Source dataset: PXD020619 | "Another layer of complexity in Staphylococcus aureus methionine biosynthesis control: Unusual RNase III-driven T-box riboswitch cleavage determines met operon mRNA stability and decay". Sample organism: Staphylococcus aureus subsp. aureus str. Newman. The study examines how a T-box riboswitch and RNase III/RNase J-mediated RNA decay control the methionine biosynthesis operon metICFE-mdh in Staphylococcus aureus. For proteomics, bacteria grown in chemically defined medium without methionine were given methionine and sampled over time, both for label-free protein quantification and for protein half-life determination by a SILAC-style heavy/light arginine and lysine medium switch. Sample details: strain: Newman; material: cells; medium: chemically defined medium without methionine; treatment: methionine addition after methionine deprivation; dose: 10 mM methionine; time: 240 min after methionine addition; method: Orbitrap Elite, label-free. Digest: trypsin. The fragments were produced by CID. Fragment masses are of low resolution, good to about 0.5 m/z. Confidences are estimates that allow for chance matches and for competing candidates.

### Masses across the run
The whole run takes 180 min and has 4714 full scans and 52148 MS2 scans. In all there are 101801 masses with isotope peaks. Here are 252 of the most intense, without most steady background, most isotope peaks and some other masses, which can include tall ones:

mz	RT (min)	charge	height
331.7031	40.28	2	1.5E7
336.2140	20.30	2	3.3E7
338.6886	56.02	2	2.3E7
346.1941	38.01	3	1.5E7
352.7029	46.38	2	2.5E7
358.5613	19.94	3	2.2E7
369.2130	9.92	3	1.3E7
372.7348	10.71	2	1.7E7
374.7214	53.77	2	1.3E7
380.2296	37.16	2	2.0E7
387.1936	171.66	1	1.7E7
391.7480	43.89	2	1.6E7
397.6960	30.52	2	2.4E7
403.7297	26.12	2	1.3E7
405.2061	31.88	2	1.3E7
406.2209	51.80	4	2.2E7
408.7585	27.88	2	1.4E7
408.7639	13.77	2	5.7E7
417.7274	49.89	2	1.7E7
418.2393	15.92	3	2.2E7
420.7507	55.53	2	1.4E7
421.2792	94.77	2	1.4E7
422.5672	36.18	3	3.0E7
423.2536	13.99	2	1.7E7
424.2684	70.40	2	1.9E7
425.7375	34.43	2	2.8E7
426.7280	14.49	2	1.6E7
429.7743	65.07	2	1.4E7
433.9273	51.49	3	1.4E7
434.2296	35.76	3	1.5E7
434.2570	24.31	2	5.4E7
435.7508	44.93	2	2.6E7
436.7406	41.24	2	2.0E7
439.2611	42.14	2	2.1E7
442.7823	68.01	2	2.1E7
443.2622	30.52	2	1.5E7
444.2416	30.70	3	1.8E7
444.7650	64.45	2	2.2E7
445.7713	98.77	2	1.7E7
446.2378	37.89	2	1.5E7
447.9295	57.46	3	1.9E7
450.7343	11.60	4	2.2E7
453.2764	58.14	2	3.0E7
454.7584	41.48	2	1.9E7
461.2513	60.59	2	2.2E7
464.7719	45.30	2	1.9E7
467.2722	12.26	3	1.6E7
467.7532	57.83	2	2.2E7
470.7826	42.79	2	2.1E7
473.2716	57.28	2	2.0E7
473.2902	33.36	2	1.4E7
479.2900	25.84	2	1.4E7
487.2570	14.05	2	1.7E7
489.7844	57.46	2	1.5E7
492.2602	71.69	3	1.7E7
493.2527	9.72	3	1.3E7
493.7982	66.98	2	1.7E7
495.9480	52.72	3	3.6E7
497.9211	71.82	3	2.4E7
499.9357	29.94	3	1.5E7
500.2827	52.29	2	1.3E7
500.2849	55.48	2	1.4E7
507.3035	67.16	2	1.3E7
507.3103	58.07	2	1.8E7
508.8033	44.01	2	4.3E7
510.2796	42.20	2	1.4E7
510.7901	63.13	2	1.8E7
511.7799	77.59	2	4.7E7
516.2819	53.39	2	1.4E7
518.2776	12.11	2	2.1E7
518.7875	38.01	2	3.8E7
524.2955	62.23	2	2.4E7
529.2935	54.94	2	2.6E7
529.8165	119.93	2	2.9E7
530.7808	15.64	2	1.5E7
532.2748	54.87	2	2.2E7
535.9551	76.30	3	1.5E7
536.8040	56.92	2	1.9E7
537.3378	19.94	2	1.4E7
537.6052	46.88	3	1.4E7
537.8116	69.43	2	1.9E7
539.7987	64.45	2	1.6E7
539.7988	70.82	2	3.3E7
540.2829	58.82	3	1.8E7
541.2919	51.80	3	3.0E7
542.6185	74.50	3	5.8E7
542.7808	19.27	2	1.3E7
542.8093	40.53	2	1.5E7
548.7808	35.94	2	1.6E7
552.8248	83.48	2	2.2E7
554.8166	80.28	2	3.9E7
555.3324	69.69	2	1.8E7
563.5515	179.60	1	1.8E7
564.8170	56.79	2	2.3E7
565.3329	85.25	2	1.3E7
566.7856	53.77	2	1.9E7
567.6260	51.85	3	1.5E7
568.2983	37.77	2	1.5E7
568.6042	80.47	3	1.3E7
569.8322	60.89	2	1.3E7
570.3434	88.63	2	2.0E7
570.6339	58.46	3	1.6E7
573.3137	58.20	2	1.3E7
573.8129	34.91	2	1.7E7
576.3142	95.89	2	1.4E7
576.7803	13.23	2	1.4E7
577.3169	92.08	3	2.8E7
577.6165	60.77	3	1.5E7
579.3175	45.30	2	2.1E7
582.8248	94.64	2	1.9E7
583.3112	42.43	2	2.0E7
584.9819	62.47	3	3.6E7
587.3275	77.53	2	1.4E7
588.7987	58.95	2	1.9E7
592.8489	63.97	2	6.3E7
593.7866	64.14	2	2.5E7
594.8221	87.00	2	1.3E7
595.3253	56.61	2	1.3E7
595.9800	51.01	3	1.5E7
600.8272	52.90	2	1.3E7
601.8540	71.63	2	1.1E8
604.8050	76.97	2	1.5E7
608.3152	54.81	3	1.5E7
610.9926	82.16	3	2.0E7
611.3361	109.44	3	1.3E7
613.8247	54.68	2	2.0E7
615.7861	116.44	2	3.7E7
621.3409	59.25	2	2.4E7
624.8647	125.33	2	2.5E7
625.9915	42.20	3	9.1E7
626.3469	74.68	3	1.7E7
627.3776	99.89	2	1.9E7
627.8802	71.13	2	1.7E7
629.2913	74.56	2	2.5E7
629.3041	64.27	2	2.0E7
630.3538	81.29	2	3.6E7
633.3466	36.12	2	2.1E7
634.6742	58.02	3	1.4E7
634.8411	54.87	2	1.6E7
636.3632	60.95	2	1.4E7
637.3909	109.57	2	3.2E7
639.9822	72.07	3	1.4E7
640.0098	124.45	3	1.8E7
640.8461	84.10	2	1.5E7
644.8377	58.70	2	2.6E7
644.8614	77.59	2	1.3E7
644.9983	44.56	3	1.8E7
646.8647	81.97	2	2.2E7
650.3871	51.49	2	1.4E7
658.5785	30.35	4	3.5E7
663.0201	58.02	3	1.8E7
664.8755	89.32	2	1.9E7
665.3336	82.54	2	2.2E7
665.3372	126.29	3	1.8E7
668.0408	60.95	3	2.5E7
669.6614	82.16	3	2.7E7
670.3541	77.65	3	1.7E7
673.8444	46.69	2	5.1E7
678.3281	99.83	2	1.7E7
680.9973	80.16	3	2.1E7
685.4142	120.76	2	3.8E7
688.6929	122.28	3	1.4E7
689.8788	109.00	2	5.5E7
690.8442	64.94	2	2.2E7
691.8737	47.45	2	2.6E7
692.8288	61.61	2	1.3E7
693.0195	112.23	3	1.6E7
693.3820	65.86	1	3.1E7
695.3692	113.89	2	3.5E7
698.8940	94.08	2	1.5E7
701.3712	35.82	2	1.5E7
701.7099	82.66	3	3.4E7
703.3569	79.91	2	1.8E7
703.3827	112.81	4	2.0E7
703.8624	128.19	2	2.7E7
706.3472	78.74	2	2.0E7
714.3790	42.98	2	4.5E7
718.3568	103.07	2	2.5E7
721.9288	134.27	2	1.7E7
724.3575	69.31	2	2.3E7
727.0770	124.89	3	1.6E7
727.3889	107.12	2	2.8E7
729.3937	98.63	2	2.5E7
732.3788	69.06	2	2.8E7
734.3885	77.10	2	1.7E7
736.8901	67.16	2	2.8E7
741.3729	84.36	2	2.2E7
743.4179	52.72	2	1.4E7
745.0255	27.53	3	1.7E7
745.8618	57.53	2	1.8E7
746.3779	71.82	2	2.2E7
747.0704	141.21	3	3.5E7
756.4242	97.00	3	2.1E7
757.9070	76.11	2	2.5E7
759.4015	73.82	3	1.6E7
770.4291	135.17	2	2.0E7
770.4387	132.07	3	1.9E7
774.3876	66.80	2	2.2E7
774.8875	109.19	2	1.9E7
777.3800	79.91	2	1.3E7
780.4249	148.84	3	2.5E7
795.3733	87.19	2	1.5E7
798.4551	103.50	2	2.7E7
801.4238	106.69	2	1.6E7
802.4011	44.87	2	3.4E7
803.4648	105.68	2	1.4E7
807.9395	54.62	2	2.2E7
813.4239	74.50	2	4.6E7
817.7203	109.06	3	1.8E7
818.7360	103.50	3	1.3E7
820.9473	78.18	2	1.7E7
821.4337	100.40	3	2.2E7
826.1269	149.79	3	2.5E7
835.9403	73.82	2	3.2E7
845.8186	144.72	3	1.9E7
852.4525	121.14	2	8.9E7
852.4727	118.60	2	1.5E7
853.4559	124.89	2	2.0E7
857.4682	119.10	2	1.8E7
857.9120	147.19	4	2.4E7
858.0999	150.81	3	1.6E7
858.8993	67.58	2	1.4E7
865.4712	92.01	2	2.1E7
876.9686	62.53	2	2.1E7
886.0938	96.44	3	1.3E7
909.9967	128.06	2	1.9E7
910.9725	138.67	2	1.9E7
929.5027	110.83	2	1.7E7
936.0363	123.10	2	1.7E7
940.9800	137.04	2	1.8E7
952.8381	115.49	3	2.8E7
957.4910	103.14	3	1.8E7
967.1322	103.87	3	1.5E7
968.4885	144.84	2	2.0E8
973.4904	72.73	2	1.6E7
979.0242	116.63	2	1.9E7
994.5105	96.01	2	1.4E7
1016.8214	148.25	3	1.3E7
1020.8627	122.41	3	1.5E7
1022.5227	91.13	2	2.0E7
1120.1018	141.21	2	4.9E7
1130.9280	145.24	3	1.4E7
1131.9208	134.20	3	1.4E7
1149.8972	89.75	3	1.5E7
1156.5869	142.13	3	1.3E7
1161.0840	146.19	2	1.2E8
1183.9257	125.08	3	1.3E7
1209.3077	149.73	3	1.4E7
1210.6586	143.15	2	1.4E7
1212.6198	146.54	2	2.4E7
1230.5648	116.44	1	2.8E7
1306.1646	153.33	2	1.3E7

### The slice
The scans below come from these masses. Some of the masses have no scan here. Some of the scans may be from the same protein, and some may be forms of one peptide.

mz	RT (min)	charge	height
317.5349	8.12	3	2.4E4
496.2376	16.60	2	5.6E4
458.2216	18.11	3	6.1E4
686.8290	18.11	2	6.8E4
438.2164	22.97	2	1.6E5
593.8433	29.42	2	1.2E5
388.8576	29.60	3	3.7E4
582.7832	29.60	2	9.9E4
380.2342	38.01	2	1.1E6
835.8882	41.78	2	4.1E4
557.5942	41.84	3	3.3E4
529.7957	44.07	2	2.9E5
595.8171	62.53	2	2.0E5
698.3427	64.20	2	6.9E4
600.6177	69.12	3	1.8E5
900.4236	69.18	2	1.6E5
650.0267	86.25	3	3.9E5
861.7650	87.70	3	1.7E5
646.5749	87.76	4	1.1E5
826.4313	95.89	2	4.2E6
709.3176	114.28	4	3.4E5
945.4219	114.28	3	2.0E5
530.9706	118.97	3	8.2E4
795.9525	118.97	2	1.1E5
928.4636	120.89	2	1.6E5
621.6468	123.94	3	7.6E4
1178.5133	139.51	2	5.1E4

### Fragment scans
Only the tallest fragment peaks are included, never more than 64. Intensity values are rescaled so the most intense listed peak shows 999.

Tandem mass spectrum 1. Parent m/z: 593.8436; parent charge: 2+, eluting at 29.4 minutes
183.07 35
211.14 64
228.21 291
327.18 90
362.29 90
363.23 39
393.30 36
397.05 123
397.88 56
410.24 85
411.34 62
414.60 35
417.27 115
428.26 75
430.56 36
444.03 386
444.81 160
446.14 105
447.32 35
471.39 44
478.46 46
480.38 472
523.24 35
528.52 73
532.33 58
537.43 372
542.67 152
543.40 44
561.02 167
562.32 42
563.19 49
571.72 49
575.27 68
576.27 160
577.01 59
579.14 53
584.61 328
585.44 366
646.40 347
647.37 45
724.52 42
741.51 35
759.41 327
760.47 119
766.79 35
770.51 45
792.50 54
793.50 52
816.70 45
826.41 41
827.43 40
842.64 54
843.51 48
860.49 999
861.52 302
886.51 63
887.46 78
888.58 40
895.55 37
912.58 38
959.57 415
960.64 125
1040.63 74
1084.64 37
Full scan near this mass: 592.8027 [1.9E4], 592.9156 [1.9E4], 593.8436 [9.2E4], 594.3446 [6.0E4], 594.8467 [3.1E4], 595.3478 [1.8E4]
Proposed sequence: LNVTLNDAAKK, probability 99%
Annotation: 860.49 y8, 480.38 y9 2+, 959.57 y9, 537.43 y10 2+, 646.40 y6, 584.61 parent-H2O 2+, 759.41 y7, 861.52 y8 13C, 228.21 b2, 960.64 y9 13C, 760.47 y7 13C, 417.27 y4, 327.18 b3, 410.24 b4-H2O, 428.26 b4, 1040.63 b10, 211.14 b2-NH3, 532.33 y5, 647.37 y6 13C, 770.51 b7, 912.58 b9, 895.55 b9-NH3, 523.24 b5-H2O, 741.51 y7-H2O

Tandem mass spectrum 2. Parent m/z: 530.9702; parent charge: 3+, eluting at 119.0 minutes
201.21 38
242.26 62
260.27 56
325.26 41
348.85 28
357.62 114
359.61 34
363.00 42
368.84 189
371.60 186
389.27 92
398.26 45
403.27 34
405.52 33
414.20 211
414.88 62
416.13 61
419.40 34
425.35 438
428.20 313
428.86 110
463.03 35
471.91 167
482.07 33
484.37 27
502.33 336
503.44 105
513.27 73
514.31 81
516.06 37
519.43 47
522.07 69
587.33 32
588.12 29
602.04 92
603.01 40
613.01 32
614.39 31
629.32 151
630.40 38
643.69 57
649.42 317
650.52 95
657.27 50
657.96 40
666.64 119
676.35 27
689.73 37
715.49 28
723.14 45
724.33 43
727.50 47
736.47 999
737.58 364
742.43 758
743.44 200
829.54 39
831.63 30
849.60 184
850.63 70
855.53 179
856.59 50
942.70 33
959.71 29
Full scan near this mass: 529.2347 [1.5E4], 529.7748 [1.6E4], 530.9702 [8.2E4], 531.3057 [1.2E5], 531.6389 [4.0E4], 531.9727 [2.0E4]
Proposed sequence: LKEEEIISFLELK, probability 99%
Annotation: 736.47 y6, 742.43 b6, 425.35 y7 2+, 737.58 y6 13C, 502.33 y4, 649.42 y5, 428.20 b7 2+, 743.44 b6 13C, 368.84 y6 2+, 371.60 b6 2+, 849.60 y7, 855.53 b7, 471.91 b8 2+, 629.32 b5, 666.64 b11 2+ or y11-H2O 2+, 503.44 y4 13C, 650.52 y5 13C, 389.27 y3, 602.04 b10 2+ or y10-H2O 2+, 850.63 y7 13C, 260.27 y2, 856.59 b7 13C, 325.26 y5 2+, 630.40 b5 13C, 484.37 y4-H2O

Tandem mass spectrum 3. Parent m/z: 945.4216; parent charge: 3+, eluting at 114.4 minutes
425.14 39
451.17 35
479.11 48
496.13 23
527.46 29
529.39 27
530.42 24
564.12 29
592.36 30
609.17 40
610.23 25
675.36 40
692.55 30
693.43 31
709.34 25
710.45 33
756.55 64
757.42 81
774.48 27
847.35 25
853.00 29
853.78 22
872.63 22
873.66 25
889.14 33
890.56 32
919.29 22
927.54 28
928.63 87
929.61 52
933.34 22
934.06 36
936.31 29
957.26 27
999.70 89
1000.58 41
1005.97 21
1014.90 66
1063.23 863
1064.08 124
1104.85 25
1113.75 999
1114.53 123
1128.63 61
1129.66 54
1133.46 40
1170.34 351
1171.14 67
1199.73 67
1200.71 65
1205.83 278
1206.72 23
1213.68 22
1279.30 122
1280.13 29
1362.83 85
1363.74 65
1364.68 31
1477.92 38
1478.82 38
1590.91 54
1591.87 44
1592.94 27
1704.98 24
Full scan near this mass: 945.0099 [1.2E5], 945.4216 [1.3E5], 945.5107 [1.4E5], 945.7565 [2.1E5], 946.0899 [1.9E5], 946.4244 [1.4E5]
Proposed sequence: YNFAITPDWNDYDTFVDMKEHGR, probability 90%
Annotation: 1113.75 y18 2+, 1063.23 y17 2+, 1170.34 y19 2+, 1205.83 y20 2+, 1279.30 y21 2+, 757.42 y6, 479.11 b4-NH3, 425.14 b3, 710.45 b6, 592.36 b5-NH3, 496.13 b4

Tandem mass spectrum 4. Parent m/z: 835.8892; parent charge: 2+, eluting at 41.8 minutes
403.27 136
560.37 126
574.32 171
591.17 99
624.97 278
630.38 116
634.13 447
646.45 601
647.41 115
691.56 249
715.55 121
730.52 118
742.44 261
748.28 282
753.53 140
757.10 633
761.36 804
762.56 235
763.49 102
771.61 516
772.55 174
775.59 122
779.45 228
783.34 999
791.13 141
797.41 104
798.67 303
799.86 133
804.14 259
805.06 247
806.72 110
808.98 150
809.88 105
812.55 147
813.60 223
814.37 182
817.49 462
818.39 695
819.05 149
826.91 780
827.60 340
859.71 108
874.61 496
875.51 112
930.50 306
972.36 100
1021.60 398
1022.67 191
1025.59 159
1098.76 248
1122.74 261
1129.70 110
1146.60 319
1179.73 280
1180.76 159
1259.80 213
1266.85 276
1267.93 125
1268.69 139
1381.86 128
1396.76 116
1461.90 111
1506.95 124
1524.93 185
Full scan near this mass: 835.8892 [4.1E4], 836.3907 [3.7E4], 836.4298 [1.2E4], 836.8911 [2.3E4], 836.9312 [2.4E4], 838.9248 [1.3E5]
Proposed sequence: SAMDSGTFIDNEKQK, probability 99%
Annotation: 761.36 y6, 826.91 parent-H2O 2+, 757.10 y13 2+, 646.45 y5, 874.61 y7, 634.13 y11 2+, 1021.60 y8, 1179.73 y10, 1266.85 y11, 1122.74 y9, 691.56 y12 2+, 762.56 y6 13C, 779.45 b8-H2O, 1022.67 y8 13C, 1025.59 b10, 1180.76 y10 13C, 1268.69 b12, 403.27 y3, 1381.86 y12, 1267.93 y11 13C, 1396.76 b13, 647.41 y5 13C, 875.51 y7 13C, 797.41 b8

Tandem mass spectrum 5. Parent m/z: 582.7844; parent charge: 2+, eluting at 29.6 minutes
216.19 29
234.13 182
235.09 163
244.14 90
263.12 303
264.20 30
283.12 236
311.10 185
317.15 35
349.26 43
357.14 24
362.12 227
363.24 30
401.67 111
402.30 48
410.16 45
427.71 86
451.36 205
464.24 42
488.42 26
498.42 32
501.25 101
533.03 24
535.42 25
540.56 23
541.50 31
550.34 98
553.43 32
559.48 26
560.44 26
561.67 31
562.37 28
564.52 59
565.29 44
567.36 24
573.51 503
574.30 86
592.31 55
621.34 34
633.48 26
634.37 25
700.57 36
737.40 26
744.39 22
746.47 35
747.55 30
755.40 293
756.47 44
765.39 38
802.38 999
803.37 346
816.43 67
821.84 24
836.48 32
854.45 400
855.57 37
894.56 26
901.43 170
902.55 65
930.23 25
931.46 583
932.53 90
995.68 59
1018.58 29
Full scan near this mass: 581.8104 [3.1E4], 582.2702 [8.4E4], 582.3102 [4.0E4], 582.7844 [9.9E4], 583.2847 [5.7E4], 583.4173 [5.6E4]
Proposed sequence: YFVYKDDSK, probability 99%
Annotation: 931.46 b7, 573.51 parent-H2O 2+, 854.45 y7, 755.40 y6, 283.12 a2, 311.10 b2, 234.13 y2, 932.53 b7 13C, 427.71 y7 2+, 816.43 b6, 592.31 y5, 410.16 b3, 756.47 y6 13C, 349.26 y3, 464.24 y4, 855.57 y7 13C, 836.48 y7-H2O, 216.19 y2-H2O, 1018.58 b8, 737.40 y6-H2O

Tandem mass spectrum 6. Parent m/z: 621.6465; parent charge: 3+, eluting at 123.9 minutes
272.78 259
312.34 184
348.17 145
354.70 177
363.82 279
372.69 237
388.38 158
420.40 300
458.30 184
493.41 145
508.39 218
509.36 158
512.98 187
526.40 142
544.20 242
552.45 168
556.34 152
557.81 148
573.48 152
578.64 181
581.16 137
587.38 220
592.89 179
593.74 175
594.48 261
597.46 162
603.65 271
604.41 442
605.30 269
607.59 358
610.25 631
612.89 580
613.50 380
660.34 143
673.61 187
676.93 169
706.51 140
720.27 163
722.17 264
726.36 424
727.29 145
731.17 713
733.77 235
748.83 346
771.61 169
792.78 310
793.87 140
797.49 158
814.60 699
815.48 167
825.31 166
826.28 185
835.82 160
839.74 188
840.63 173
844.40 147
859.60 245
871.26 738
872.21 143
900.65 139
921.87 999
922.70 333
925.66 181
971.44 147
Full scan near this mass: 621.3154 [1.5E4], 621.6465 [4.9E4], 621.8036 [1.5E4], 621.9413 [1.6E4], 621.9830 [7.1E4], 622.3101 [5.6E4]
Proposed sequence: no reliable match

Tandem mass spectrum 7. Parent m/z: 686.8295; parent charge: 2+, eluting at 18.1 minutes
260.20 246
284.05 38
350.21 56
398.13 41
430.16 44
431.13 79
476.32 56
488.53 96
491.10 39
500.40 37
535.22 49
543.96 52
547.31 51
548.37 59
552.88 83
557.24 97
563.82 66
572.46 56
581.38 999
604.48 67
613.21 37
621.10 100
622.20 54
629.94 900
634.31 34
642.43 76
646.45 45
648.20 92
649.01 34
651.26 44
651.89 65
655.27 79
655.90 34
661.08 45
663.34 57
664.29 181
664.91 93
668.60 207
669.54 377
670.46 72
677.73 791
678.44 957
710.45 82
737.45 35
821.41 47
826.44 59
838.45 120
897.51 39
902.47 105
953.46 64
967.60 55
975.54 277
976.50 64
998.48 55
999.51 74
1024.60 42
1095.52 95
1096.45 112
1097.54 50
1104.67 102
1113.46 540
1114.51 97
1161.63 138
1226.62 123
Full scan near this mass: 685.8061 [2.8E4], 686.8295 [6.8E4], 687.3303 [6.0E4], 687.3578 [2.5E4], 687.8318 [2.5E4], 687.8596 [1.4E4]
Proposed sequence: NPGEHQYATDIK, probability 99%
Annotation: 581.38 y10 2+, 629.94 y11 2+, 677.73 parent-H2O 2+, 1113.46 b10, 975.54 y8, 260.20 y2, 1161.63 y10, 1226.62 b11, 838.45 y7, 1096.45 b10-NH3, 1104.67 y9, 621.10 y11-H2O 2+, 557.24 b10 2+, 1114.51 b10 13C, 488.53 y8 2+, 1095.52 b10-H2O, 552.88 y9 2+, 710.45 y6, 976.50 y8 13C, 826.44 b7, 663.34 b6, 476.32 y4, 998.48 b9, 547.31 y5, 1097.54 b10-NH3 13C, 535.22 b5, 821.41 y7-NH3, 646.45 b6-NH3, 398.13 b4, 897.51 b8

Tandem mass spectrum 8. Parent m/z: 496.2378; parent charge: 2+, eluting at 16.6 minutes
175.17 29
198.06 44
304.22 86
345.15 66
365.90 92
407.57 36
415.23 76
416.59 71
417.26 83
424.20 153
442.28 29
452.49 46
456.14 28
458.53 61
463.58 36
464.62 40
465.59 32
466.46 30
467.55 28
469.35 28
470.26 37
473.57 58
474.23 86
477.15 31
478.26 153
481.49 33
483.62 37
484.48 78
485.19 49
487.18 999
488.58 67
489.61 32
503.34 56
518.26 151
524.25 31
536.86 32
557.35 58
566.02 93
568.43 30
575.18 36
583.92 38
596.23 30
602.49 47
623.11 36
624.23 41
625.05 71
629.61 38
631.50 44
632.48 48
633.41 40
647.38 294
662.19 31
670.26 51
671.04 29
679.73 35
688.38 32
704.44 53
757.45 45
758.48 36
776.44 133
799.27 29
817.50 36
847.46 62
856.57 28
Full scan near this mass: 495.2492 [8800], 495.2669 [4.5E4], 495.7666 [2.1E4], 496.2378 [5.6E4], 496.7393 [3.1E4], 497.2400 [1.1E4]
Proposed sequence: GSAEETIER, probability 99%
Annotation: 487.18 parent-H2O 2+, 647.38 y5, 424.20 y7 2+, 518.26 y4, 776.44 y6, 474.23 b5, 304.22 y2, 417.26 y3, 345.15 b4, 847.46 y7, 557.35 b6-H2O, 670.26 b7-H2O, 198.06 b3-H2O, 575.18 b6, 817.50 b8, 688.38 b7, 175.17 y1, 456.14 b5-H2O

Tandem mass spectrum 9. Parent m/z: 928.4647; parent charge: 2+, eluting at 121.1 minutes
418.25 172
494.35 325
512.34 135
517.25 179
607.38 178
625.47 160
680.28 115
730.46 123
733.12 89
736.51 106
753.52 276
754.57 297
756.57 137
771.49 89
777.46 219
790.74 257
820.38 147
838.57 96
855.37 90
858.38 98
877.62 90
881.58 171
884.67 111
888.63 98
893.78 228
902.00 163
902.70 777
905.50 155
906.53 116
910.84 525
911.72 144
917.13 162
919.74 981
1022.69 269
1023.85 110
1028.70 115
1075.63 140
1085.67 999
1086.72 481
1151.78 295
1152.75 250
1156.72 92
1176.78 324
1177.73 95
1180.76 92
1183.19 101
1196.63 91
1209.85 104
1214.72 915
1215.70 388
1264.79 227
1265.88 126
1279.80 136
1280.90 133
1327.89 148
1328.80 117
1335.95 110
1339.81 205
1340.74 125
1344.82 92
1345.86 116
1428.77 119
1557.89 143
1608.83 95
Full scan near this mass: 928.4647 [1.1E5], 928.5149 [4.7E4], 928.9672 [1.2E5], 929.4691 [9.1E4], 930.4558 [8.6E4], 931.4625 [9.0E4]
Proposed sequence: QGIETIEGFQQMFVTK, probability 99%
Annotation: 1085.67 y9, 919.74 parent-H2O 2+, 1214.72 y10, 1086.72 y9 13C, 1215.70 y10 13C, 494.35 y4, 753.52 y6 or b7-H2O, 607.38 y5-H2O, 881.58 y7, 625.47 y5, 1327.89 y11, 1557.89 y13, 1075.63 a10, 512.34 b5-NH3, 1428.77 y12, 1328.80 y11 13C, 1028.70 y8, 736.51 y6-NH3, 1608.83 b14, 1344.82 b12-H2O, 1196.63 y10-H2O, 771.49 b7

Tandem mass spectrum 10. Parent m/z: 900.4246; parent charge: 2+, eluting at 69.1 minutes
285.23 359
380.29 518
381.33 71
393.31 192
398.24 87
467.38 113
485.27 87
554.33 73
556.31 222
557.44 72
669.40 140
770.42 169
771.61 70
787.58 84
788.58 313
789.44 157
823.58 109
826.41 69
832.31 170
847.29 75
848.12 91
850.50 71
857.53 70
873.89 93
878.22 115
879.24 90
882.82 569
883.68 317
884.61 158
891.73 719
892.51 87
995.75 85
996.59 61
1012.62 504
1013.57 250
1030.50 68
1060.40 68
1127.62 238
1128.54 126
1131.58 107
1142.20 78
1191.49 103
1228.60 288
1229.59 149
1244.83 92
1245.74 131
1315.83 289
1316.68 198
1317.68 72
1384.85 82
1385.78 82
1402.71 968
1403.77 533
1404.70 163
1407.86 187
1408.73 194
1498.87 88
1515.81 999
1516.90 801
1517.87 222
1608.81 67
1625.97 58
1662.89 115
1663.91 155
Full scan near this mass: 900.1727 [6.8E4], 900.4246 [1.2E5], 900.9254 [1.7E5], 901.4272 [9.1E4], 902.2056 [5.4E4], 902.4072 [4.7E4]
Proposed sequence: HFLSSTDQNTLYSMR, probability 99%
Annotation: 1515.81 y13, 1402.71 y12, 1516.90 y13 13C, 891.73 parent-H2O 2+, 1403.77 y12 13C, 380.29 b3-H2O, 1012.62 y8, 285.23 b2, 788.58 b7, 1315.83 y11, 1228.60 y10, 1127.62 y9, 556.31 y4, 1316.68 y11 13C, 1408.73 b12 13C, 393.31 y3, 1407.86 b12, 832.31 y14 2+, 770.42 y6 or b7-H2O, 789.44 b7 13C, 1229.59 y10 13C, 669.40 y5, 1128.54 y9 13C, 1662.89 y14, 467.38 b4-H2O, 1131.58 b10, 1244.83 b11, 1498.87 y13-NH3, 398.24 b3, 485.27 b4, 1385.78 y12-NH3, 554.33 b5-H2O, 557.44 y4 13C, 1030.50 b9, 1608.81 b14-NH3, 1625.97 b14

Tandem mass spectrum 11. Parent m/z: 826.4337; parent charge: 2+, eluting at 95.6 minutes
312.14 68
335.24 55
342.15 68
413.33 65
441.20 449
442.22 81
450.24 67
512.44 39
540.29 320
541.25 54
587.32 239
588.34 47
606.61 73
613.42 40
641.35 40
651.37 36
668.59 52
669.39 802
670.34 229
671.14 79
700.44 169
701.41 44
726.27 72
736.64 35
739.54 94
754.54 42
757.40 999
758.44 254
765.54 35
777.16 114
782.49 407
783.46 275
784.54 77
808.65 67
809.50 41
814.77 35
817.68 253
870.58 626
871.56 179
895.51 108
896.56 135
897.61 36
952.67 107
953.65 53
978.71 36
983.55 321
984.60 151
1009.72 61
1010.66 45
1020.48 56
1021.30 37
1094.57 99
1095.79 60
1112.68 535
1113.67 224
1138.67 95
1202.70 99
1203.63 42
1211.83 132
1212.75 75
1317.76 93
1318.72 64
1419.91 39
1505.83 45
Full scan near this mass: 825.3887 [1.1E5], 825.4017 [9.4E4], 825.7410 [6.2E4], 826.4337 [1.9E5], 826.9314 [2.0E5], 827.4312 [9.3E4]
Proposed sequence: no peptide assigned

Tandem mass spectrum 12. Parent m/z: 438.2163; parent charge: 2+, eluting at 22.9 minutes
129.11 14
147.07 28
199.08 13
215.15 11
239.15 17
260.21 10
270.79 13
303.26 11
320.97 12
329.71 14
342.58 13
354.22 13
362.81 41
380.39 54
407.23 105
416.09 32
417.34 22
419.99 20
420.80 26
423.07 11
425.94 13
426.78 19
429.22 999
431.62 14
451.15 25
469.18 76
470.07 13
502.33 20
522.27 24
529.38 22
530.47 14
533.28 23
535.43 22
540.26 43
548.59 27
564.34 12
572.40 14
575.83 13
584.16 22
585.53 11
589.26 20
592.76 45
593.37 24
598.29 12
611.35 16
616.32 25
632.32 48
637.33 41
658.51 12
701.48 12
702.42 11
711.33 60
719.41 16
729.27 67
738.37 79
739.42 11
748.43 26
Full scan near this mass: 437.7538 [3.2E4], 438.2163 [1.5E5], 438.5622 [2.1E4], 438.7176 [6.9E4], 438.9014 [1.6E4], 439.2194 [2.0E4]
Proposed sequence: HTDDFLK, probability 99%
Annotation: 429.22 parent-H2O 2+, 407.23 y3, 738.37 y6, 469.18 b4, 729.27 b6, 711.33 b6-H2O, 637.33 y5, 147.07 y1, 616.32 b5, 451.15 b4-H2O, 522.27 y4, 470.07 b4 13C, 739.42 y6 13C

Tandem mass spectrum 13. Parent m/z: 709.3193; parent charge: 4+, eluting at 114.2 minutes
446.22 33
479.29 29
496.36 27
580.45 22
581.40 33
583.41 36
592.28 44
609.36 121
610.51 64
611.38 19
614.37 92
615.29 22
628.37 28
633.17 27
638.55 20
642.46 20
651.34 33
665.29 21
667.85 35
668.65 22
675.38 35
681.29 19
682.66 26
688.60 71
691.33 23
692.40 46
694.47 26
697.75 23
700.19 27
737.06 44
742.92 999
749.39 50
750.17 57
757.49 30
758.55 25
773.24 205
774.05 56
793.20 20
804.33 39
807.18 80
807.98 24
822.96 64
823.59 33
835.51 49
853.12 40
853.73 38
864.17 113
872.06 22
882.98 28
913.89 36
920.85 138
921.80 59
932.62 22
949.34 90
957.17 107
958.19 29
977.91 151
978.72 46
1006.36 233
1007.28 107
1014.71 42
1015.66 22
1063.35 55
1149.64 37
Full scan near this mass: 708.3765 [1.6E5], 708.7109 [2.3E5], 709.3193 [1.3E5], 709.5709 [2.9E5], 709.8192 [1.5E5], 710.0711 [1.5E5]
Proposed sequence: YNFAITPDWNDYDTFVDMKEHGR, probability 99%
Annotation: 742.92 y18 3+, 609.36 b5, 864.17 y14 2+, 957.17 y15 2+, 610.51 b5 13C, 749.39 y12 2+, 667.85 y11 2+, 757.49 y6, 496.36 b4

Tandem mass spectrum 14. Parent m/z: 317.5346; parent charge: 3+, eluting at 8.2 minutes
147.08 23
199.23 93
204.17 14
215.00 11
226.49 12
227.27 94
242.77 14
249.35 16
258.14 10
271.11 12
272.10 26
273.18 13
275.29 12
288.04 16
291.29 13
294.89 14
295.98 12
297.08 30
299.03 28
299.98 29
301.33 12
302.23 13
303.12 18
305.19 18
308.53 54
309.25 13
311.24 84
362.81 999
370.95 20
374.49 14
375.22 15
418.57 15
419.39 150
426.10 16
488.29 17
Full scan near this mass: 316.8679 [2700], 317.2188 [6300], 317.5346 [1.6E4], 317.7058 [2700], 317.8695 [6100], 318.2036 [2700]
Proposed sequence: LLVGQHKR, probability 50%
Annotation: 362.81 y6 2+, 419.39 y7 2+, 227.27 b2, 199.23 a2

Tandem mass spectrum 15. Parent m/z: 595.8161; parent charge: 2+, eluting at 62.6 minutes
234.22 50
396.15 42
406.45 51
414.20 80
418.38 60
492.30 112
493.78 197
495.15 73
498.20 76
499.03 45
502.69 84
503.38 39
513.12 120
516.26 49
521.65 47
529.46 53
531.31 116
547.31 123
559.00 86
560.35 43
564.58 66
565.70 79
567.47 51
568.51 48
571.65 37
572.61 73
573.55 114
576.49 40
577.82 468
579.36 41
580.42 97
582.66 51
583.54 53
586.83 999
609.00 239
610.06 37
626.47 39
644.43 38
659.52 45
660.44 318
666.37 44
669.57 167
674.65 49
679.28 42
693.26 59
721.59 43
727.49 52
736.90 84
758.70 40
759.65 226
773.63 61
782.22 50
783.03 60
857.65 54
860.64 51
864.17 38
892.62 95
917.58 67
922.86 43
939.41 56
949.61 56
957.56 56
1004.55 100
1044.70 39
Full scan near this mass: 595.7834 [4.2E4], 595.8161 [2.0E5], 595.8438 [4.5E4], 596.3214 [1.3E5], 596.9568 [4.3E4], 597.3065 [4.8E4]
Proposed sequence: DTSNIELAISK, probability 95%
Annotation: 586.83 parent-H2O 2+, 660.44 y6, 531.31 b5 or y5, 234.22 y2, 1044.70 b10

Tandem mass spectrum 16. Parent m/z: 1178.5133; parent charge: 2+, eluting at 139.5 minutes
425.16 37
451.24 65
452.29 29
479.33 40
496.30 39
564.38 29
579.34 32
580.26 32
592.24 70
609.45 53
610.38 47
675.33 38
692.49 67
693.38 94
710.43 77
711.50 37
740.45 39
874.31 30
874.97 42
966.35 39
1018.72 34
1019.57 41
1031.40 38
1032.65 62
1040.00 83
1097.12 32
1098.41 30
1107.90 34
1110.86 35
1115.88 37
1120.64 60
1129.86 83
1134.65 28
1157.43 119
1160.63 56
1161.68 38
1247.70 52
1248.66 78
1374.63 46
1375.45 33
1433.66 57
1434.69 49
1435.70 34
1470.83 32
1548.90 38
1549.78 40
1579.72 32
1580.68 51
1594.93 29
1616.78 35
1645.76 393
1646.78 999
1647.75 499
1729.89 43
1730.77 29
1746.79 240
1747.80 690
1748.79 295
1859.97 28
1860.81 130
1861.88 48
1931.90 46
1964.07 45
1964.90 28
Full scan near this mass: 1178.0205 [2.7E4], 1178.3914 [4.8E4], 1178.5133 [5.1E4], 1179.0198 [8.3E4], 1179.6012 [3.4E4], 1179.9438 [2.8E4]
Compared with scan 3, the neutral mass is about 478.23 Da lighter. Recurring here: scan 3's b3, b4 and b6. Shifted by that mass, divided by the ion's charge: scan 3's y21 2+ to 1040.00 (y17 2+ here).
Proposed sequence: YNFAITPDWN(deam)DYDTFVDMK, probability 70%
Annotation: 1646.78 y13, 1747.80 y14, 1647.75 y13 13C, 1748.79 y14 13C, 1860.81 y15, 693.38 b6-NH3, 1040.00 y17 2+, 1248.66 y10, 710.43 b6, 592.24 b5-NH3, 692.49 b6-H2O, 609.45 b5, 1861.88 y15 13C, 1931.90 y16, 1964.07 b16, 1729.89 y14-H2O, 1549.78 y12, 479.33 b4-NH3, 496.30 b4, 740.45 y6, 425.16 b3, 711.50 b6 13C, 1616.78 b13, 1097.12 y18 2+, 1964.90 b16 13C

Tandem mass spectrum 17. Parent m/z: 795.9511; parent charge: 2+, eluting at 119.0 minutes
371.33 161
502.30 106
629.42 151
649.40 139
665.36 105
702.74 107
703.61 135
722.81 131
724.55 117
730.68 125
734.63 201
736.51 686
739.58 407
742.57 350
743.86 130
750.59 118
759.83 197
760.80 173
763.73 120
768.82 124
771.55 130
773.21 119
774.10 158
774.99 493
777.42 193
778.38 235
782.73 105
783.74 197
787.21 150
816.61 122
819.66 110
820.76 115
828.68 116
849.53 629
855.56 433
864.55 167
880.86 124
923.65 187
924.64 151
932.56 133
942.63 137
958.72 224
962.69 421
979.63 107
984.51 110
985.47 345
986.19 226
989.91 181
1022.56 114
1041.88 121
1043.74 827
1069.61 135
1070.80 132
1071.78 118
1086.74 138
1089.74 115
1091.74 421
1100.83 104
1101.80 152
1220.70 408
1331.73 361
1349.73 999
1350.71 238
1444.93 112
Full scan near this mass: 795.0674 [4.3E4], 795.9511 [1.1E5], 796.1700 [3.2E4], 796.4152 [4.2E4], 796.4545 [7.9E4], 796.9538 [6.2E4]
The same neutral mass as scan 2, at another charge and at about the same time. Recurring here: scan 2's b5, b6, b7, y4, y5, y6 and y7.
Proposed sequence: LKEEEIISFLELK, probability 99%
Annotation: 1349.73 y11, 736.51 y6, 849.53 y7, 855.56 b7, 962.69 y8, 1091.74 y9, 1220.70 y10, 739.58 y12 2+, 1331.73 b11, 742.57 b6, 1350.71 y11 13C, 371.33 b3, 629.42 b5, 787.21 parent-H2O 2+, 649.40 y5, 942.63 b8, 724.55 b6-H2O, 1089.74 b9, 1444.93 b12, 502.30 y4

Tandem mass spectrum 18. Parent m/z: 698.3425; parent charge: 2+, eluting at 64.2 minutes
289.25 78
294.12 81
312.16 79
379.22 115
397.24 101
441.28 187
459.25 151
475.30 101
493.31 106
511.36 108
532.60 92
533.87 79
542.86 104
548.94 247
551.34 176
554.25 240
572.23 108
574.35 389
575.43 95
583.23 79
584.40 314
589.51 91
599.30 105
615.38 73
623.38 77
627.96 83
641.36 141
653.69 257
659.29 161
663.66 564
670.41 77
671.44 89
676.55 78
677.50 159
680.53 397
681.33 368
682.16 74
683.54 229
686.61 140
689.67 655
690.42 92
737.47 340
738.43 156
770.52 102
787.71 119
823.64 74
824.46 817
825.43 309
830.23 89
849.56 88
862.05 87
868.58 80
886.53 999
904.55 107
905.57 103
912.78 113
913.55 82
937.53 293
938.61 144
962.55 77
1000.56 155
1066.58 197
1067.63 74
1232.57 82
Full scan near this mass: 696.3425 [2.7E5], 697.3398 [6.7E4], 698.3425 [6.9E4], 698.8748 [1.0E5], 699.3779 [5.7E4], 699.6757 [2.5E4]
Proposed sequence: ETVELSYDAVNR, probability 99%
Annotation: 824.46 y7, 689.67 parent-H2O 2+, 574.35 y5, 737.47 y6, 825.43 y7 13C, 937.53 y8, 554.25 b5-H2O, 1066.58 y9, 441.28 b4-H2O or y4-H2O, 659.29 b6, 738.43 y6 13C, 459.25 b4 or y4, 938.61 y8 13C, 641.36 b6-H2O, 572.23 b5, 575.43 y5 13C, 583.23 y10 2+, 312.16 b3-H2O, 533.87 y9 2+, 289.25 y2, 1067.63 y9 13C

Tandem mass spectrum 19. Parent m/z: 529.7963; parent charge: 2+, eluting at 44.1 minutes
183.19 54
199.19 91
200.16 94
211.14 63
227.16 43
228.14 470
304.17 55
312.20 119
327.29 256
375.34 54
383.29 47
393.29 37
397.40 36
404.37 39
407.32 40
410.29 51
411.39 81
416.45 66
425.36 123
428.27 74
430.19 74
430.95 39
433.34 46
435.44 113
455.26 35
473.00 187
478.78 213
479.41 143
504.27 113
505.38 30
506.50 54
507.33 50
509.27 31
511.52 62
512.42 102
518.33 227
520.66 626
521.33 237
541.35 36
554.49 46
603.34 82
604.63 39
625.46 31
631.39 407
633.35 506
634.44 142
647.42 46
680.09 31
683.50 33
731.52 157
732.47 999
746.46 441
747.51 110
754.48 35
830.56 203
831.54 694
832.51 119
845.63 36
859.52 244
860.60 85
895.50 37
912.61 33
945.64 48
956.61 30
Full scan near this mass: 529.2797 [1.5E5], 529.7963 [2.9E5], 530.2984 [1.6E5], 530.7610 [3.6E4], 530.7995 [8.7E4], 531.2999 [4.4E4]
Against scan 1, the neutral mass is about 128.09 Da lighter. Recurring here: that scan's b2, b3, b4 and b9. Shifted by that mass: that scan's y5 to 404.37 (y4 here), y6 to 518.33 (y5 here), y7 to 631.39 (y6 here), y8 to 732.47 (y7 here), y9 to 831.54 (y8 here).
Proposed sequence: LNVTLNDAAK, probability 99%
Annotation: 732.47 y7, 831.54 y8, 520.66 parent-H2O 2+, 228.14 b2, 631.39 y6, 327.29 b3, 518.33 y5, 832.51 y8 13C, 200.16 a2 or y2-H2O, 411.39 b4-NH3, 428.27 b4, 416.45 y8 2+, 211.14 b2-NH3, 410.29 b4-H2O, 945.64 y9, 404.37 y4, 895.50 b9-NH3, 541.35 b5, 912.61 b9

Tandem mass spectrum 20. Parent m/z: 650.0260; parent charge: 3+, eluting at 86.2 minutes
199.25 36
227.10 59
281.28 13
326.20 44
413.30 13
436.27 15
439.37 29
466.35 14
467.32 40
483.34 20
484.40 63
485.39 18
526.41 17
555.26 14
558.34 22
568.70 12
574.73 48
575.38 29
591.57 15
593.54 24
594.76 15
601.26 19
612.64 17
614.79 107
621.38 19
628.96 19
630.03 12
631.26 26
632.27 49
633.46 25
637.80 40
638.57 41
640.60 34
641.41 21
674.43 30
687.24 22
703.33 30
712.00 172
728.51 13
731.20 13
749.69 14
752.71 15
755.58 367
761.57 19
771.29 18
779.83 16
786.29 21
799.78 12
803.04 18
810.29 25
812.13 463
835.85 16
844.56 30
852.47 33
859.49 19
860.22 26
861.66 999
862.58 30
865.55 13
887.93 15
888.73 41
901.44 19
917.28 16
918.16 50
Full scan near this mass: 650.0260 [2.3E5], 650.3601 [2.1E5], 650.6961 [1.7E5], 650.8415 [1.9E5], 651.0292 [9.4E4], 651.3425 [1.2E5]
Proposed sequence: no confident match

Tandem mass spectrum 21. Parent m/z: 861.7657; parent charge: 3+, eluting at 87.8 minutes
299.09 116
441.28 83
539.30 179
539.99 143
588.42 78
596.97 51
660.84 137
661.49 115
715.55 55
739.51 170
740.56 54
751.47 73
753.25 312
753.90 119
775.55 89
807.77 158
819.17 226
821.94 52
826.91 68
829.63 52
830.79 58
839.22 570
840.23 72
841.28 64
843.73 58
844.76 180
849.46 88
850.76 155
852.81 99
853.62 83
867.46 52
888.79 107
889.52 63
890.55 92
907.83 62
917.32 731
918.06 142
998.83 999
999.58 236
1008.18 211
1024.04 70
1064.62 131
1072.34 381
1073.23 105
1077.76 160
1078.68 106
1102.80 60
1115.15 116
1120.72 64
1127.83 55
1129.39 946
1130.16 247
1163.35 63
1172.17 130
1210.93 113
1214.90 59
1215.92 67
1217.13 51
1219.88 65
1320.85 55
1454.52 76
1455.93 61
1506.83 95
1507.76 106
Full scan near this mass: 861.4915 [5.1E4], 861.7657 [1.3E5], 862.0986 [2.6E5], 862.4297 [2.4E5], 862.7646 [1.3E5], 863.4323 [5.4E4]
Proposed sequence: YYNFYGVGALDKDPIKTGAEYAK, probability 99%
Annotation: 998.83 y19 2+, 1129.39 y21 2+, 917.32 y18 2+, 839.22 y16 2+, 1072.34 y20 2+, 753.25 y21 3+, 539.30 y10 2+, 739.51 y7, 1077.76 y10, 660.84 y12 2+, 753.90 b13 2+, 299.09 a2, 1210.93 y22 2+, 888.79 y17 2+, 1507.76 b13 13C, 1078.68 y10 13C, 1506.83 b13, 849.46 y8-H2O, 441.28 b3, 751.47 b5, 889.52 b7-H2O, 1320.85 y12, 740.56 y7 13C, 867.46 y8, 596.97 y11 2+

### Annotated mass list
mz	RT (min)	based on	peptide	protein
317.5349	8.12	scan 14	LLVGQHKR (only a guess)	Uncharacterized protein (A0A0H3KAA8), if the peptide is right
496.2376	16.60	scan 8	GSAEETIER	isdI
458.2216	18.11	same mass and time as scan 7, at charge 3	NPGEHQYATDIK	Mannosyl-glycoprotein endo-beta-N-acetylglucosamidase (A0A0H3KH72)
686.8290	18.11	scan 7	NPGEHQYATDIK	Mannosyl-glycoprotein endo-beta-N-acetylglucosamidase (A0A0H3KH72)
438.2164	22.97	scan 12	HTDDFLK	Mannosyl-glycoprotein endo-beta-N-acetylglucosamidase (A0A0H3KH72)
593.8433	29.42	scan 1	LNVTLNDAAKK	Mannosyl-glycoprotein endo-beta-N-acetylglucosamidase (A0A0H3KH72)
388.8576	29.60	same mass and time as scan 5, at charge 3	YFVYKDDSK	Mannosyl-glycoprotein endo-beta-N-acetylglucosamidase (A0A0H3KH72)
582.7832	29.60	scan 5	YFVYKDDSK	Mannosyl-glycoprotein endo-beta-N-acetylglucosamidase (A0A0H3KH72)
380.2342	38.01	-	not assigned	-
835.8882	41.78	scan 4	SAMDSGTFIDNEKQK	Mannosyl-glycoprotein endo-beta-N-acetylglucosamidase (A0A0H3KH72)
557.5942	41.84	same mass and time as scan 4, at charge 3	SAMDSGTFIDNEKQK	Mannosyl-glycoprotein endo-beta-N-acetylglucosamidase (A0A0H3KH72)
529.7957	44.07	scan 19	LNVTLNDAAK	Mannosyl-glycoprotein endo-beta-N-acetylglucosamidase (A0A0H3KH72)
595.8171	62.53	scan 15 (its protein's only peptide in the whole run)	DTSNIELAISK	Uncharacterized protein (D2J7A4) (rests on one peptide)
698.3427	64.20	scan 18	ETVELSYDAVNR	Uncharacterized protein (A0A0H3KAA8)
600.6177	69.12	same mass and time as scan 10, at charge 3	HFLSSTDQNTLYSMR	Mannosyl-glycoprotein endo-beta-N-acetylglucosamidase (A0A0H3KH72)
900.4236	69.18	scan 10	HFLSSTDQNTLYSMR	Mannosyl-glycoprotein endo-beta-N-acetylglucosamidase (A0A0H3KH72)
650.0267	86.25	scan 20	not assigned	-
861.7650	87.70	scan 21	YYNFYGVGALDKDPIKTGAEYAK	Mannosyl-glycoprotein endo-beta-N-acetylglucosamidase (A0A0H3KH72)
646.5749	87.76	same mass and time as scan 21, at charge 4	YYNFYGVGALDKDPIKTGAEYAK	Mannosyl-glycoprotein endo-beta-N-acetylglucosamidase (A0A0H3KH72)
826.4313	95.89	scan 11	not assigned	-
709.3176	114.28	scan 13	YNFAITPDWNDYDTFVDMKEHGR	qoxB
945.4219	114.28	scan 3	YNFAITPDWNDYDTFVDMKEHGR	qoxB
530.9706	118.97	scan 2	LKEEEIISFLELK	Uncharacterized protein (A0A0H3KAA8)
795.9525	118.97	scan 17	LKEEEIISFLELK	Uncharacterized protein (A0A0H3KAA8)
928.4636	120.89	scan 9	QGIETIEGFQQMFVTK	isdI
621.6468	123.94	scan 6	not assigned	-
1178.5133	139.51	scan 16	YNFAITPDWN(deam)DYDTFVDMK (uncertain)	qoxB, if the peptide is right

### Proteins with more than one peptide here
- Scans 1, 4, 5, 7, 10, 12, 19 and 21: 8 peptides of Mannosyl-glycoprotein endo-beta-N-acetylglucosamidase (NWMN_1667, A0A0H3KH72). These scans cover residues 48-58, 86-100, 130-136, 174-196, 217-231, 236-247 and 272-280 of its 284 residues.
- Scans 2, 17 and 18: 2 peptides of Uncharacterized protein (NWMN_0206, A0A0H3KAA8). These scans cover residues 5-17 and 62-73 of its 130 residues. Scan 14 may belong here too.
- Scans 8 and 9: 2 peptides of Heme oxygenase (staphylobilin-producing) 2 (isdI, A6QDF1). These scans cover residues 13-21 and 26-41 of its 108 residues.